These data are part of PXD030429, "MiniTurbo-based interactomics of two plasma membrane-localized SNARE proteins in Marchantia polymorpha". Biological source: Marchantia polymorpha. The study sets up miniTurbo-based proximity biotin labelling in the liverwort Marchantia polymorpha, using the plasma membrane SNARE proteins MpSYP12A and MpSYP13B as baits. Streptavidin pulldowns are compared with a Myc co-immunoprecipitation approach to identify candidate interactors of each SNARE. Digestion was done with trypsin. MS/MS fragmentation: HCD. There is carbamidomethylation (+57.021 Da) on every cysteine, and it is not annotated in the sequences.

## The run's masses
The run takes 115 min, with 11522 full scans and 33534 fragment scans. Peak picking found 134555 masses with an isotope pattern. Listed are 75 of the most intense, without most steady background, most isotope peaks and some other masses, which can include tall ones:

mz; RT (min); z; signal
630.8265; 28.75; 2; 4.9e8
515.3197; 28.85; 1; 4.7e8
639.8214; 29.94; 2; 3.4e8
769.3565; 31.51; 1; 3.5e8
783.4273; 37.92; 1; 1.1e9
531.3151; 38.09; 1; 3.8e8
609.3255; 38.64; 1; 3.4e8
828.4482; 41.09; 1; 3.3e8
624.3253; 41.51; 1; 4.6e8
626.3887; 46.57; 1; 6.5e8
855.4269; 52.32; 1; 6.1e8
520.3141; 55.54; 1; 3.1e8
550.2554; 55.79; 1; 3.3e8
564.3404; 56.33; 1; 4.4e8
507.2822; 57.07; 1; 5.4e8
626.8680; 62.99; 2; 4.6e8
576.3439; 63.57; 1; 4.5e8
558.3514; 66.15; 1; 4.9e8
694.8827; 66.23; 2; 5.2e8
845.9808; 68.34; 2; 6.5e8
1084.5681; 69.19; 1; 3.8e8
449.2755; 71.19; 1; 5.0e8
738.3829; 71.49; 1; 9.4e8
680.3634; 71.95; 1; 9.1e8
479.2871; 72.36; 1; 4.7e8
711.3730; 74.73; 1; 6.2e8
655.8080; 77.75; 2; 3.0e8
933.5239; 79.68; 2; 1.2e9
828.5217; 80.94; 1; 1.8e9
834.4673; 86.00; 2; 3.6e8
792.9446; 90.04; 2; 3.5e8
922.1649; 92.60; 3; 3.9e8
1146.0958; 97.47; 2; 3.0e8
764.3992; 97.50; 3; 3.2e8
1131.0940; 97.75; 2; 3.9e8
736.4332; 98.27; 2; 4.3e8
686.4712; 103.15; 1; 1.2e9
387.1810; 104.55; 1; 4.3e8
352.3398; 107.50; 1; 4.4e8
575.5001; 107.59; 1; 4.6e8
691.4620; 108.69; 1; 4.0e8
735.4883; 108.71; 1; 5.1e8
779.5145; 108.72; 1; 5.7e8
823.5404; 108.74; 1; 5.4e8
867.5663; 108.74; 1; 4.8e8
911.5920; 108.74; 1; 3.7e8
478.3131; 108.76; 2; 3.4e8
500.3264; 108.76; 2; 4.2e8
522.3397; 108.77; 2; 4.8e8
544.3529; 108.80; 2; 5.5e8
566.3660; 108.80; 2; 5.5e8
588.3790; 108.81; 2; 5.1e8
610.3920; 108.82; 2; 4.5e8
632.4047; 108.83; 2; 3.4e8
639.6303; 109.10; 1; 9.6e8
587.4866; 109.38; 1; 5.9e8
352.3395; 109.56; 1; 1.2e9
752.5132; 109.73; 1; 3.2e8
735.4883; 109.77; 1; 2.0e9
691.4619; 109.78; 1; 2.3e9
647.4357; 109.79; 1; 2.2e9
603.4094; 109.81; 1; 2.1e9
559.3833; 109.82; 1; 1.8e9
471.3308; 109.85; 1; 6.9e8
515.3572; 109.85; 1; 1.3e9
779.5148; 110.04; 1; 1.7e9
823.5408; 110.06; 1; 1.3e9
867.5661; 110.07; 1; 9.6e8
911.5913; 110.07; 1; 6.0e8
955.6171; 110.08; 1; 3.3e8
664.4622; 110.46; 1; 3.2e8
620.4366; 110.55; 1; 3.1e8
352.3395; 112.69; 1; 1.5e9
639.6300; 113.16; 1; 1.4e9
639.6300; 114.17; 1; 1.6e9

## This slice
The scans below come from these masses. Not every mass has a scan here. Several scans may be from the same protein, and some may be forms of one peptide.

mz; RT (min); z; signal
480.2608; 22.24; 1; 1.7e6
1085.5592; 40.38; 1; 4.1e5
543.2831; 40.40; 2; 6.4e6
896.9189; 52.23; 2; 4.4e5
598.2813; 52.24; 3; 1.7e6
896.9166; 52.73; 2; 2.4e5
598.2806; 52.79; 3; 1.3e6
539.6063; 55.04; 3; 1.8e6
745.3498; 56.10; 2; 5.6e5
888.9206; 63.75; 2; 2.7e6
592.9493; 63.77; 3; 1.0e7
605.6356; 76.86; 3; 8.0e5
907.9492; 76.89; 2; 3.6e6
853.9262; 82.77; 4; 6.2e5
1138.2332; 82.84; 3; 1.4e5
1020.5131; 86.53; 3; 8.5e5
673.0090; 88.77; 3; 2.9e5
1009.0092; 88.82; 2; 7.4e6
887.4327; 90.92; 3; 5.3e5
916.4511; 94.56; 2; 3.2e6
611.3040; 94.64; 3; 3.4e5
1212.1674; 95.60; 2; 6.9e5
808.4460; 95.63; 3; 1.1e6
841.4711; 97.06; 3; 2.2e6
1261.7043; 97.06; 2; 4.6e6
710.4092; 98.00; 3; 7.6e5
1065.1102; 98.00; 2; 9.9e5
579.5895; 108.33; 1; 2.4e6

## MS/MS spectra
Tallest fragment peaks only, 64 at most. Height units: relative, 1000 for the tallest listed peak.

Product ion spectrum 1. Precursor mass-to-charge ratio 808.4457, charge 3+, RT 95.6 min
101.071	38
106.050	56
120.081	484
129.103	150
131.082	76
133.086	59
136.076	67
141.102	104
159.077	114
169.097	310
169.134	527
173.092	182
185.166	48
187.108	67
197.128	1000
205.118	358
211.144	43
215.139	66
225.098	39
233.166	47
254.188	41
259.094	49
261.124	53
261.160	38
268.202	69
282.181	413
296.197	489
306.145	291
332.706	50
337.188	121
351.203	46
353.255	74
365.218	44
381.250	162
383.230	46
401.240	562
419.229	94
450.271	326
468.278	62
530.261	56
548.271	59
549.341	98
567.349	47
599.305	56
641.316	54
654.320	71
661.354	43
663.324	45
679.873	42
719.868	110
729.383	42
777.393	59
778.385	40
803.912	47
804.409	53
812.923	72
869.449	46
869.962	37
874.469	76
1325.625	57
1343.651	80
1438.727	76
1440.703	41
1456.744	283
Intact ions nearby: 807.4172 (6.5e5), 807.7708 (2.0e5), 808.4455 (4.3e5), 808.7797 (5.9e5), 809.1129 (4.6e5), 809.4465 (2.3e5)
ID: SAFLELNVGSHTSLPALVSVPVVS (99%)
From: Coatomer subunit alpha (AXG93_3671s1210, A0A176WJ72)
Assignments: y4 401.240, VPV internal 296.197, immonium F 120.081, LPA internal 282.181, y2 205.118, b3 306.145, b14 1456.744, PALV internal 381.250, b2 159.077, b14-H2O^2 719.868, b4 419.229, b13 1343.651, b14-H2O 1438.727, b8 874.469, a2 131.082, b16^2 812.923, y2-H2O 187.108, PALVS internal 468.278, b5 548.271, b5-H2O 530.261, y1 106.050, b16-NH3^2 804.409, b16-H2O^2 803.912, PALVSV internal 567.349, y4-H2O 383.230, b13-H2O^2 663.324, b6 661.354

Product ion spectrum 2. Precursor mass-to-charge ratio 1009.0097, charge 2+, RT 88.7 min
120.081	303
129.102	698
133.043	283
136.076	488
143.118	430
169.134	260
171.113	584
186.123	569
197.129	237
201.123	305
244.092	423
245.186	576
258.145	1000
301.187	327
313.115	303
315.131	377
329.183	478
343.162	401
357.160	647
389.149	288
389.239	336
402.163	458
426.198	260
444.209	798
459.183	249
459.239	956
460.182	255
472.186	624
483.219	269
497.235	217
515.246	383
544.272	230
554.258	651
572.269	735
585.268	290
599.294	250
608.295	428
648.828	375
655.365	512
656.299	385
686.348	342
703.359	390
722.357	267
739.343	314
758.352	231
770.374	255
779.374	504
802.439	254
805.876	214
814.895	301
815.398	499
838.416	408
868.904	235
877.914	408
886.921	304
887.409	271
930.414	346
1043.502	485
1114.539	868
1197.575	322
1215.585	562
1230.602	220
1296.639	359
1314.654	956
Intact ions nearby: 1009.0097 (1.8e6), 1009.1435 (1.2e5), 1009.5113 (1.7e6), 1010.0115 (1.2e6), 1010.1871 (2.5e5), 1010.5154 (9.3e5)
ID: GKICPVCDLATVGADASGLL (99%)
From: Coatomer subunit alpha (AXG93_3671s1210, A0A176WJ72)
Assignments: TVG internal 258.145, b4 459.239, b12 1314.654, b10 1114.539, CPV internal 357.160, PVCD internal 472.186, GL internal 171.113, y2 245.186, b2 186.123, b11 1215.585, b6 655.365, b15^2 779.374, b7 815.398, b9 1043.502, ATVG internal 329.183, GL-CO internal 143.118, b11^2 608.295, GAD internal 244.092, b18-H2O^2 877.914, VGAD internal 343.162, y8 703.359, GADA internal 315.131, b12-H2O^2 648.828, b12-H2O 1296.639, b8 930.414, b13^2 686.348, y4 389.239, b11-H2O 1197.575, TV internal 201.123, b18^2 886.921, b16^2 814.895, PVCDL internal 585.268, CDL internal 389.149, immonium C(cam) 133.043, PV-CO internal 169.134, b15-H2O^2 770.374, y9 802.439, b11-H2O^2 599.294, PV internal 197.129, b16-H2O^2 805.876

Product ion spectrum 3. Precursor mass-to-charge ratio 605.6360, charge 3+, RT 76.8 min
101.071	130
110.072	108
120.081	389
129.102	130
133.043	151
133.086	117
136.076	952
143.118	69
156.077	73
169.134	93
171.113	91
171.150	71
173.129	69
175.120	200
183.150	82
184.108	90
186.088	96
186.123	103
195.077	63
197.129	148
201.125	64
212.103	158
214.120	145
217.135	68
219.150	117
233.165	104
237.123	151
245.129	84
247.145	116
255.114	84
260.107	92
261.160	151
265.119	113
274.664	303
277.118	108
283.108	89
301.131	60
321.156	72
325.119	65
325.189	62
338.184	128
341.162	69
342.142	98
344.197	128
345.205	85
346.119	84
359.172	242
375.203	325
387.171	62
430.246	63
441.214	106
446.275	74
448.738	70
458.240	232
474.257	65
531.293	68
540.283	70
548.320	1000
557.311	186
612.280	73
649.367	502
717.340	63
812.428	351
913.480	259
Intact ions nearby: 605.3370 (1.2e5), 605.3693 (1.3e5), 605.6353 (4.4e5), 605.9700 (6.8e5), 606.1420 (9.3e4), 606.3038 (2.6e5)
ID: NPFVVCGQTYTPIYR (99%)
From: Coatomer subunit alpha (AXG93_3671s1210, A0A176WJ72)
Assignments: y4 548.320, immonium Y 136.076, y5 649.367, immonium F 120.081, y6 812.428, y4^2 274.664, y7 913.480, b3 359.172, b4 458.240, y1 175.120, b5 557.311, b2 212.103, immonium C(cam) 133.043, TY-CO internal 237.123, immonium Q 101.071, y2 338.184, PFV internal 344.197, FV-CO internal 219.150, FV internal 247.145, TY internal 265.119, b4-NH3 441.214, b3-NH3 342.142, GQ internal 186.088, VC internal 260.107, a2 184.108, CGQ internal 346.119, PF internal 245.129, y2-NH3 321.156, b5-NH3 540.283, b3-H2O 341.162, PF-CO internal 217.135, y4-NH3 531.293, b2-NH3 195.077, a4 430.246, b6 717.340, y5^2 325.189

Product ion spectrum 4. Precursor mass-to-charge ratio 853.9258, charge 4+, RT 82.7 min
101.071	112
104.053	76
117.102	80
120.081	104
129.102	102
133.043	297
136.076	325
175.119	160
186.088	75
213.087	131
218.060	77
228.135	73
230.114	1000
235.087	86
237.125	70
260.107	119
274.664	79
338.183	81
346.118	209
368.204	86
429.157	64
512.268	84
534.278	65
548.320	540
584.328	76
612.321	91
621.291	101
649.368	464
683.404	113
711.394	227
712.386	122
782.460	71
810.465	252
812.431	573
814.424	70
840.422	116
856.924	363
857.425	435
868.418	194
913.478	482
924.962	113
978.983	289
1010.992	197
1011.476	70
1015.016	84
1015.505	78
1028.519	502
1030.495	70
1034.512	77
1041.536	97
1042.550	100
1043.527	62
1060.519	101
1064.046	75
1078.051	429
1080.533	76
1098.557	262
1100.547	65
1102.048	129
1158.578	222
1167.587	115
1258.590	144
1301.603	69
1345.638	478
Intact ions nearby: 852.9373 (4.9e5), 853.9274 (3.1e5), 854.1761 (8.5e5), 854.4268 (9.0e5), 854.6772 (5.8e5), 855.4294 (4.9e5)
Against scan 3, the neutral mass is about 1597.79 Da heavier. Recurring here: scan 3's y1, y2, y4, y4^2, y5, y6 and y7.
ID: TPRDELQLNYDPRNPFVVCGQTYTPIYR (99%)
From: Coatomer subunit alpha (AXG93_3671s1210, A0A176WJ72)
Assignments: QT internal 230.114, y6 812.431, y4 548.320, b17^2 1028.519, y7 913.478, b11 1345.638, y5 649.368, b14^2 13C 857.425, b18^2 1078.051, b14^2 856.924, immonium Y 136.076, immonium C(cam) 133.043, b16^2 978.983, y9 1098.557, PRNPFV internal 711.394, CGQ internal 346.118, y1 175.119, y10 1258.590, DP internal 213.087, VC internal 260.107, b7 840.422, immonium Q 101.071, immonium F 120.081, y10-NH3^2 621.291, y8 1041.536, PRNPF internal 612.321, PRN internal 368.204, y8-H2O^2 512.268, y2 338.183, y4^2 274.664, CG internal 218.060, GQ internal 186.088, LN internal 228.135, b9^2 534.278

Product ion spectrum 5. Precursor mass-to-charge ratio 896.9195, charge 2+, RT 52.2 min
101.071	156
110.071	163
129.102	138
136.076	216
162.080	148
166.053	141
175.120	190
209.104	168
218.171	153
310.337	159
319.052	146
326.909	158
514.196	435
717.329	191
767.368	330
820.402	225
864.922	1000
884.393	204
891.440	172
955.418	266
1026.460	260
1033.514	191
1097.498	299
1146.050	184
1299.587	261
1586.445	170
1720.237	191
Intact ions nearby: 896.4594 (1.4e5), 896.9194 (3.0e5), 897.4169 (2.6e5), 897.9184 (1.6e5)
ID: SSLAAEHAAAGAFDTAM[Oxidation]R (90%)
From: Coatomer subunit alpha (AXG93_3671s1210, A0A176WJ72)
Assignments: b8 767.368, y11 1097.498, y9 955.418, b14 1299.587, y10 1026.460, b9-H2O 820.402, y8 884.393, y1 175.120, b10-H2O 891.440, immonium H 110.071

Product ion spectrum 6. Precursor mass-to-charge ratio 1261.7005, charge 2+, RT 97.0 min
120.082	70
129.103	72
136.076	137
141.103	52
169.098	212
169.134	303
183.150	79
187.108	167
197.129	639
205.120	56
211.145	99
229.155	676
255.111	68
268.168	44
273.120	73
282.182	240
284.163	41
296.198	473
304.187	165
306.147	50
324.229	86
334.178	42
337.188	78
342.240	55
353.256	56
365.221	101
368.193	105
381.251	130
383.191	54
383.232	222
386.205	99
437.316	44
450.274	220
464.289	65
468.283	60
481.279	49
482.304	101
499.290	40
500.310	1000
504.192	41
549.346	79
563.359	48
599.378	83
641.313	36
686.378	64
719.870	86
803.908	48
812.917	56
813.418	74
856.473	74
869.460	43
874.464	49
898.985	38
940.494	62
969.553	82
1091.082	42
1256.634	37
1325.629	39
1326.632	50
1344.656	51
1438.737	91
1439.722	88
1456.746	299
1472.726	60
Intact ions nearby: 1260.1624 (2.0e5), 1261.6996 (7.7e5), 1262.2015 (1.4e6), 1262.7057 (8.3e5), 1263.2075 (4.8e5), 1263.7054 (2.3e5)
Relative to scan 1, the neutral mass is about 99.07 Da heavier. Recurring here: scan 1's b3, b8, b14 and b16^2. Shifted by that mass: scan 1's y1 to 205.120 (y2 here), y2 to 304.187 (y3 here), y4 to 500.310 (y5 here).
ID: SAFLELNVGSHTSLPALVSVPVVSV (90%)
From: Coatomer subunit alpha (AXG93_3671s1210, A0A176WJ72)
Assignments: y5 500.310, VPV internal 296.198, b14 1456.746, LPA internal 282.182, VSVP internal 383.232, y2-H2O 187.108, y3 304.187, PALV internal 381.251, y5-H2O 482.304, b14-H2O 1438.737, b14-NH3 1439.722, b14-H2O^2 719.870, y6 599.378, b16^2 13C 813.418, b8-H2O 856.473, immonium F 120.082, PALVS internal 468.283, b16^2 812.917, y2 205.120, b13-NH3 1326.632, b3 306.147, b8 874.464, b16-H2O^2 803.908, b17^2 869.460, SVP internal 284.163, b13-H2O 1325.629, b12 1256.634

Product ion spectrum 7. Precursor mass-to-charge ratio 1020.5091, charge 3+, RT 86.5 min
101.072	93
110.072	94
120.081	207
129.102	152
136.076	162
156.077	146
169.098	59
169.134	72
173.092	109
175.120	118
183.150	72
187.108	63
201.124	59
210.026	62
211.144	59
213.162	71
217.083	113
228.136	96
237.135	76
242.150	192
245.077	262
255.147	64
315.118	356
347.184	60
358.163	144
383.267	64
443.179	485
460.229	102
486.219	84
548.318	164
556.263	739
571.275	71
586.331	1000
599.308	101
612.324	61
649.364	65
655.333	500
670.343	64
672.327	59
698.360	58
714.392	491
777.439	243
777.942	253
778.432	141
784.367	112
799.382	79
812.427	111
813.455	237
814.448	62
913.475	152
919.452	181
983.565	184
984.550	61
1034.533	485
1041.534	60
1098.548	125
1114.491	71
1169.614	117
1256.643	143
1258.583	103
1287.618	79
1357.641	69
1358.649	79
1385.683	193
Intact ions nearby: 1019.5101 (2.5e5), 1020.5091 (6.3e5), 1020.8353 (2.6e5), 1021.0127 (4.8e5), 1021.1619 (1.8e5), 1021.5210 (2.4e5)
ID: DELQLNYDPRNPFVVCGQTYTPIYR at M+1 (70%); alternatively DELQLN[Deamidated]YDPRNPFVVCGQTYTPIYR (15%)
The extra dalton could be deamidation or an isotope peak.
From: Coatomer subunit alpha (AXG93_3671s1210, A0A176WJ72)
Assignments (first sequence): y17^2 1034.533, b2 245.077, immonium F 120.081, y4 548.318, immonium Y 136.076, y7 913.475, b3 358.163, y9 1098.548, y1 175.120, a2 217.083, y6 812.427, y10 1258.583, b5 599.308, immonium Q 101.072, b4 486.219, b11 1358.649, y11 1357.641, y5 649.364, PRNPF internal 612.324, y8 1041.534

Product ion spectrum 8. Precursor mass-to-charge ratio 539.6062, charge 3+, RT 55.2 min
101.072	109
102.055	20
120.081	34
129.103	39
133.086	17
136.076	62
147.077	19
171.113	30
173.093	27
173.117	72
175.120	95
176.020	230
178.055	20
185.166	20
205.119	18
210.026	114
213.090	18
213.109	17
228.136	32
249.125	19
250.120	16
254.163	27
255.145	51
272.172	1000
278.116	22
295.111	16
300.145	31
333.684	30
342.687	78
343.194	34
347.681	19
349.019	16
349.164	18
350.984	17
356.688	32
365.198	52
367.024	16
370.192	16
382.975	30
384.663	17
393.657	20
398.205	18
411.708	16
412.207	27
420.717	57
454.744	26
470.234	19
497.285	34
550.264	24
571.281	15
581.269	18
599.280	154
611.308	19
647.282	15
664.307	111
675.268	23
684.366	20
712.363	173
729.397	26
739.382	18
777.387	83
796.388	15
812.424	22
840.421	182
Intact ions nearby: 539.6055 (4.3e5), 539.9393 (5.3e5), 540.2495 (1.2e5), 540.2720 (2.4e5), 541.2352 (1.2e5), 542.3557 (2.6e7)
ID: TPRDELQLNYDPR (99%)
From: Coatomer subunit alpha (AXG93_3671s1210, A0A176WJ72)
Assignments: y2 272.172, b7 840.421, b6 712.363, b5 599.280, y5 664.307, immonium Q 101.072, y1 175.120, y6 777.387, immonium Y 136.076, b7^2 420.717, y2-NH3 255.145, b6^2 356.688, LN internal 228.136, b5^2 300.145, a2 171.113, y2-H2O 254.163, b7-NH3^2 412.207, y4 550.264, a7 812.424, NY internal 278.116, a6 684.366, immonium E 102.055, b4 470.234, b6-H2O^2 347.681, DP internal 213.090, b5-H2O 581.269, b7-H2O^2 411.708, NY-CO internal 250.120, a5 571.281, y5-NH3 647.282

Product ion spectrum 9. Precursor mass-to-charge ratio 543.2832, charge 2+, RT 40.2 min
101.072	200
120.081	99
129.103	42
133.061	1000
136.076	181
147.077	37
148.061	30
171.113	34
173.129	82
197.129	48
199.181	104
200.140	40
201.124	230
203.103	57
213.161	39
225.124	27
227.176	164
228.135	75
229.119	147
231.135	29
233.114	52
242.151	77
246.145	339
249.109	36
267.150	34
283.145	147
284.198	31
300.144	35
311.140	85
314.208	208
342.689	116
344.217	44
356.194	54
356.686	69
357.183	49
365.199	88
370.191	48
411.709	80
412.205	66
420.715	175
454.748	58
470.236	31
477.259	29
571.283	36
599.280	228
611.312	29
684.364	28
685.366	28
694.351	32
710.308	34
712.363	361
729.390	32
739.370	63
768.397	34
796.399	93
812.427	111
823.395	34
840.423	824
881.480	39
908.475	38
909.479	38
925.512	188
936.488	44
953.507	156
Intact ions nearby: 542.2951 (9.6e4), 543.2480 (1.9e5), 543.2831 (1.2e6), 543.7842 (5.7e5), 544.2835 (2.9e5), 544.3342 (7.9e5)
Against scan 8, this peptide measures about 531.24 Da lighter. Shared peaks include that scan's b4, b5, b5^2, b6, b6^2, b7 and b7^2. Moved by the same mass: scan 8's y5 to 133.061 (y1 here), y6 to 246.145 (y2 here).
ID: TPRDELQLN (98%)
From: Coatomer subunit alpha (AXG93_3671s1210, A0A176WJ72)
Assignments: y1 133.061, b7 840.423, b6 712.363, y2 246.145, b5 599.280, immonium Q 101.072, a8 925.512, b7^2 420.715, b8 953.507, y2-NH3 229.119, a7 812.427, b7-H2O^2 411.709, LQ internal 242.151, y2-H2O 228.135, b6^2 356.686, b7-NH3^2 412.205, PRDELQ internal 739.370, y3-H2O 356.194, b8-NH3 936.488, a5 571.283, b5^2 300.144, b7-NH3 823.395, a2 171.113, b6-H2O 694.351, b4 470.236, b8^2 477.259, PRDEL internal 611.312, a6 684.364

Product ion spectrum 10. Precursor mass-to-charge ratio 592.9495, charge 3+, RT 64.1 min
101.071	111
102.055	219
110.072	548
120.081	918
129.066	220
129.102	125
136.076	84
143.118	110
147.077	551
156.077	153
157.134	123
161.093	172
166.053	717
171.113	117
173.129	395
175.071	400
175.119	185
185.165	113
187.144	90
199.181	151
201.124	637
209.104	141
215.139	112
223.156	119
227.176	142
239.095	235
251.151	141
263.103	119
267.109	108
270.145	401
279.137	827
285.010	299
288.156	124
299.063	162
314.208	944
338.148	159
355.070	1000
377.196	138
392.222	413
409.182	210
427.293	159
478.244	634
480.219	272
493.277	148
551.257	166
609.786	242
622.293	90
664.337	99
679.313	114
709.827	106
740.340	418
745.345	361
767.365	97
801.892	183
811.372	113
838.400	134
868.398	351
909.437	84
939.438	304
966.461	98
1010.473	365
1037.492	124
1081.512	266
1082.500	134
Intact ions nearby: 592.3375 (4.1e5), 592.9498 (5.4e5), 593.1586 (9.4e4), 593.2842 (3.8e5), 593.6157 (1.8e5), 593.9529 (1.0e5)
Against scan 5, the neutral mass is about 16.00 Da lighter. Shared peaks include that scan's b8 and y1. Shifted by that mass: scan 5's y8 to 868.398, y9 to 939.438, y10 to 1010.473, y11 to 1081.512.
ID: SSLAAEHAAAGAFDTAMR (99%)
From: Coatomer subunit alpha (AXG93_3671s1210, A0A176WJ72)
Assignments: immonium F 120.081, SL internal 201.124, y4 478.244, a2 147.077, immonium H 110.072, y6 740.340, b3-H2O 270.145, b2 175.071, SL-CO internal 173.129, y10 1010.473, y15^2 745.345, y8 868.398, y9 939.438, y11 1081.512, y12^2 609.786, AG internal 129.066, immonium E 102.055, AAEH internal 409.182, y1 175.119, y16^2 801.892, AEH internal 338.148, HA internal 209.104, y3 377.196, b9 838.400, b3 288.156, b12 1037.492, FD internal 263.103, y7 811.372, AG-CO internal 101.071, EH internal 267.109, y14^2 709.827, b11 966.461, b8 767.365, b10 909.437

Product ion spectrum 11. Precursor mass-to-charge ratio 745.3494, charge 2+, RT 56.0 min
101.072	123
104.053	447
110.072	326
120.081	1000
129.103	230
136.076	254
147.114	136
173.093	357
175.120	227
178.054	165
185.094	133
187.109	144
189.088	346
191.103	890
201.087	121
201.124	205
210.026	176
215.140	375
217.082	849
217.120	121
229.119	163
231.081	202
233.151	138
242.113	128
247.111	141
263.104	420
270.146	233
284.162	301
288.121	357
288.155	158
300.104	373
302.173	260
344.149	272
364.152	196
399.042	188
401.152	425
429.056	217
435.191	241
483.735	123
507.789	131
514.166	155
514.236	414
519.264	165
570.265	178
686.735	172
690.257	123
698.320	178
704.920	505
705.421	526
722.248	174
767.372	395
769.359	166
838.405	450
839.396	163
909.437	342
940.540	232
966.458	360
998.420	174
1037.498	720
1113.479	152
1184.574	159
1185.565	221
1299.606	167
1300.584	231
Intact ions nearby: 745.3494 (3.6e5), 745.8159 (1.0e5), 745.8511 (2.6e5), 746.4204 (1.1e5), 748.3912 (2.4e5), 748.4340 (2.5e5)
Relative to scan 10, this peptide measures about 287.14 Da lighter. The peaks in common include scan 10's b3, b8, b9, b10, b11 and b12. Shifted by that mass: scan 10's y4 to 191.103 (y2 here).
ID: SSLAAEHAAAGAFDTA (99%)
From: Coatomer subunit alpha (AXG93_3671s1210, A0A176WJ72)
Assignments: immonium F 120.081, y2 191.103, b12 1037.498, b9 838.405, b8 767.372, b11 966.458, y2-H2O 173.093, y3-H2O 288.121, b10 909.437, immonium H 110.072, y4-H2O 435.191, b3-H2O 270.146, FDT internal 364.152, b14 1299.606, b12^2 519.264, b13 1184.574, b3 288.155, y12-H2O 1113.479, b11^2 483.735

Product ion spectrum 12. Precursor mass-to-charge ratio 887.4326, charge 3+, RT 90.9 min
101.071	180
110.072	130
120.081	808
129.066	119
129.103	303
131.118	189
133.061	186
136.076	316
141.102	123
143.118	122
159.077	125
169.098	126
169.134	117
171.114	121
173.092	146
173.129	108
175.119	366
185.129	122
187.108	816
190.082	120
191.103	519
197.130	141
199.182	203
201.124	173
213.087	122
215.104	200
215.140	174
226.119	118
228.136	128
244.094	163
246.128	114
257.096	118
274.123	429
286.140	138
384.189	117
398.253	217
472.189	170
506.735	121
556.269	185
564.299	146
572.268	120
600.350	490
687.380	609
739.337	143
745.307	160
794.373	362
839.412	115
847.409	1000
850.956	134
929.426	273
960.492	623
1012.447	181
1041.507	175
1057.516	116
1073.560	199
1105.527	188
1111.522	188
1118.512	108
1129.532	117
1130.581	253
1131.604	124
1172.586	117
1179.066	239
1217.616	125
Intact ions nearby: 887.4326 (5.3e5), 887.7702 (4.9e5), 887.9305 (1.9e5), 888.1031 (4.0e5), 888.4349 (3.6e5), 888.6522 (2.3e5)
ID: ICPVCDLATVGADASGLLCSPTQVR (99%)
From: Coatomer subunit alpha (AXG93_3671s1210, A0A176WJ72)
Assignments: y7 847.409, y8 960.492, y6 687.380, y5 600.350, b2 274.123, y1 175.119, b8 929.426, y10 1130.581, y9 1073.560, b10-H2O 1111.522, b9-H2O 1012.447, immonium Q 101.071, PVCD internal 472.189, GAD internal 244.094, b6 745.307, SPT internal 286.140, VGA internal 228.136, y11 1217.616, b10 1129.532, a2 246.128

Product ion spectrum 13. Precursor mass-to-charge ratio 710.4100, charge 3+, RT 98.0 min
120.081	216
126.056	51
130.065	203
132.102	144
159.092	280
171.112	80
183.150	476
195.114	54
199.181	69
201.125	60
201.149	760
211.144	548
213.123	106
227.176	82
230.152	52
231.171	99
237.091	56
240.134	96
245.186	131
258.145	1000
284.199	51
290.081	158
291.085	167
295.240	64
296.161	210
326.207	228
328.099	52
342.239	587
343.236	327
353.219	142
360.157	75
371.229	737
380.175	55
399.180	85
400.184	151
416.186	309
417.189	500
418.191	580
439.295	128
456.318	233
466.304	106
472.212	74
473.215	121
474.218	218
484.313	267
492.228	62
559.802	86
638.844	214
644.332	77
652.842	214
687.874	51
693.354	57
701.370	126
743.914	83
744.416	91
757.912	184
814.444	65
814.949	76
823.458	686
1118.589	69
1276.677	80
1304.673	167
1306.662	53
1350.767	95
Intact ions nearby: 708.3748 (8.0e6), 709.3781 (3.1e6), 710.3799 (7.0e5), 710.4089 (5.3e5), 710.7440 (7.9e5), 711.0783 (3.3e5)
ID: SGLLLPPTPILRDNNWPLL (90%)
From: Coatomer subunit alpha (AXG93_3671s1210, A0A176WJ72)
Assignments: b3 258.145, b4 371.229, y14^2 823.458, y3 342.239, a4 343.236, immonium W 159.092, b5 484.313, a5 456.318, PPT internal 296.161, y1 132.102, b4-H2O 353.219, y2 245.186, b5-H2O 466.304, b3-H2O 240.134, y11 1350.767, y2-H2O 227.176, y14-NH3^2 814.949, a3 230.152, GLL internal 284.199

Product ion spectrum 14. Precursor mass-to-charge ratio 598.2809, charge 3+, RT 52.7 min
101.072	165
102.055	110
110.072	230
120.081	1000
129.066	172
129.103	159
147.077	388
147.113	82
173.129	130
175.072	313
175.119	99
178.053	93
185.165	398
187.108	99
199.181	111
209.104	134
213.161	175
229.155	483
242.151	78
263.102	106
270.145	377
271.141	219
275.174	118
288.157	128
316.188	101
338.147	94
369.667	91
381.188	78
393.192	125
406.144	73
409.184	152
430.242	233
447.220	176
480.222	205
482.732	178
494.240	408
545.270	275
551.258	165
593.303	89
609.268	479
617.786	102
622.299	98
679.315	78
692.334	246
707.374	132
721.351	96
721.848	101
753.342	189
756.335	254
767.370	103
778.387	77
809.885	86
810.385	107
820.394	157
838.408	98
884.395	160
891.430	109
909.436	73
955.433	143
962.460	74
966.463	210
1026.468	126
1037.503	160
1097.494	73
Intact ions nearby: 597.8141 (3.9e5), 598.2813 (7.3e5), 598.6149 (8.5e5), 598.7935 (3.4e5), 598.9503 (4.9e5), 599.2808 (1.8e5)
The same neutral mass as scan 5, in a different charge state. Shared peaks include scan 5's b8, y1, y8, y9 and y10.
ID: SSLAAEHAAAGAFDTAM[Oxidation]R (99%)
From: Coatomer subunit alpha (AXG93_3671s1210, A0A176WJ72)
Assignments: immonium F 120.081, y5 609.268, y4 494.240, a2 147.077, b3-H2O 270.145, b2 175.072, y5-CH4SO 545.270, y6 756.335, y6-CH4SO 692.334, y4-CH4SO 430.242, immonium H 110.072, AAAG internal 271.141, b11 966.463, y15^2 753.342, AG internal 129.066, AG-CO internal 101.072, y8 884.395, b12 1037.503, b9-H2O 820.394, AAEH internal 409.184, y9 955.433, HA internal 209.104, b3 288.157, y10 1026.468, y3 393.192, immonium E 102.055, b10-H2O 891.430, y16^2 13C 810.385, FD internal 263.102, b8 767.370, y12^2 617.786, y1 175.119, b9 838.408, AEH internal 338.147, y6-H2O^2 369.667, y16^2 809.885, b10 909.436

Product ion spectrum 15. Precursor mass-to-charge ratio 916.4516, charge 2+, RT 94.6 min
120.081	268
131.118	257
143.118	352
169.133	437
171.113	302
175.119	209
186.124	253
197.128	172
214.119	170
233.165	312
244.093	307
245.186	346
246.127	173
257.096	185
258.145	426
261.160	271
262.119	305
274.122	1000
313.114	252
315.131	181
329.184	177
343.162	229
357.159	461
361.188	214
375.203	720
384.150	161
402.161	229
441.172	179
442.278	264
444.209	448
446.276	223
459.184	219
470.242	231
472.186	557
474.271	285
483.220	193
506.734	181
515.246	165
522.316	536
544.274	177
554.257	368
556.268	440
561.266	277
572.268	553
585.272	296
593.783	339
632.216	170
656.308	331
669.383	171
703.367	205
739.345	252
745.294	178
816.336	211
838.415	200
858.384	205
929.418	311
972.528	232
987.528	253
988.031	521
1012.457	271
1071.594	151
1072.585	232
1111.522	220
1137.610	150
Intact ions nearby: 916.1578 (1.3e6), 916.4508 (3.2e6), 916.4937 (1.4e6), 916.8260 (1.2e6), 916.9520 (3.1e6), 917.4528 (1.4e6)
Relative to scan 2, this peptide measures about 185.12 Da lighter. Recurring here: that scan's y2 and y8. Shifted by that mass: that scan's b4 to 274.122 (b2 here), b6 to 470.242 (b4 here), b8 to 745.294 (b6 here), b9 to 858.384 (b7 here), b10 to 929.418 (b8 here).
ID: ICPVCDLATVGADASGLL (90%)
From: Coatomer subunit alpha (AXG93_3671s1210, A0A176WJ72)
Assignments: b2 274.122, y2 245.186, b8 929.418, b9-H2O 1012.457, b4 470.242, b10-H2O 1111.522, b7 858.384, y8 703.367, b6 745.294, a2 246.127

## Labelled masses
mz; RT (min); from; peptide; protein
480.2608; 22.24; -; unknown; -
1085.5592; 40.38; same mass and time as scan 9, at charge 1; TPRDELQLN; Coatomer subunit alpha (A0A176WJ72)
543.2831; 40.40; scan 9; TPRDELQLN; Coatomer subunit alpha (A0A176WJ72)
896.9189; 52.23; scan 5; SSLAAEHAAAGAFDTAM[Oxidation]R; Coatomer subunit alpha (A0A176WJ72)
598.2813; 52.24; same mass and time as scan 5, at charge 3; SSLAAEHAAAGAFDTAM[Oxidation]R; Coatomer subunit alpha (A0A176WJ72)
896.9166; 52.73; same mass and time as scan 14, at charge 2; SSLAAEHAAAGAFDTAM[Oxidation]R; Coatomer subunit alpha (A0A176WJ72)
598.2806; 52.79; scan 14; SSLAAEHAAAGAFDTAM[Oxidation]R; Coatomer subunit alpha (A0A176WJ72)
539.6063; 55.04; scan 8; TPRDELQLNYDPR; Coatomer subunit alpha (A0A176WJ72)
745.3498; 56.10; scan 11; SSLAAEHAAAGAFDTA; Coatomer subunit alpha (A0A176WJ72)
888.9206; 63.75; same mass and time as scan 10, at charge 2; SSLAAEHAAAGAFDTAMR; Coatomer subunit alpha (A0A176WJ72)
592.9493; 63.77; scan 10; SSLAAEHAAAGAFDTAMR; Coatomer subunit alpha (A0A176WJ72)
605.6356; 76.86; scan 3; NPFVVCGQTYTPIYR; Coatomer subunit alpha (A0A176WJ72)
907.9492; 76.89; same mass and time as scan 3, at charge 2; NPFVVCGQTYTPIYR; Coatomer subunit alpha (A0A176WJ72)
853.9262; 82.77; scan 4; TPRDELQLNYDPRNPFVVCGQTYTPIYR; Coatomer subunit alpha (A0A176WJ72)
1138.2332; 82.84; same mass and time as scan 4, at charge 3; TPRDELQLNYDPRNPFVVCGQTYTPIYR; Coatomer subunit alpha (A0A176WJ72)
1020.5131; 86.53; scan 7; DELQLNYDPRNPFVVCGQTYTPIYR at M+1 (uncertain); Coatomer subunit alpha (A0A176WJ72)
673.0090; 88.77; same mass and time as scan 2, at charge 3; GKICPVCDLATVGADASGLL; Coatomer subunit alpha (A0A176WJ72)
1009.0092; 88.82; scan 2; GKICPVCDLATVGADASGLL; Coatomer subunit alpha (A0A176WJ72)
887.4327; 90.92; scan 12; ICPVCDLATVGADASGLLCSPTQVR; Coatomer subunit alpha (A0A176WJ72)
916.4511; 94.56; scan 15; ICPVCDLATVGADASGLL; Coatomer subunit alpha (A0A176WJ72)
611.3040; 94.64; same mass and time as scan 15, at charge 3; ICPVCDLATVGADASGLL; Coatomer subunit alpha (A0A176WJ72)
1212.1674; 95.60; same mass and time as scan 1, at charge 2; SAFLELNVGSHTSLPALVSVPVVS; Coatomer subunit alpha (A0A176WJ72)
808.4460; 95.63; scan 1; SAFLELNVGSHTSLPALVSVPVVS; Coatomer subunit alpha (A0A176WJ72)
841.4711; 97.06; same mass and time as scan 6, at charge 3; SAFLELNVGSHTSLPALVSVPVVSV; Coatomer subunit alpha (A0A176WJ72)
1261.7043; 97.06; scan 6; SAFLELNVGSHTSLPALVSVPVVSV; Coatomer subunit alpha (A0A176WJ72)
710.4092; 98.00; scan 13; SGLLLPPTPILRDNNWPLL; Coatomer subunit alpha (A0A176WJ72)
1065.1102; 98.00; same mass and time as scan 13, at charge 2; SGLLLPPTPILRDNNWPLL; Coatomer subunit alpha (A0A176WJ72)
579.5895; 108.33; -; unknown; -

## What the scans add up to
- Scans 1, 2, 3, 4, 5, 6, 7, 8, 9, 10, 11, 12, 13, 14 and 15: 13 peptides of Coatomer subunit alpha (AXG93_3671s1210, A0A176WJ72). These scans cover residues 794-812, 919-936, 952-976, 1144-1171 and 1191-1217 of its 1264 residues.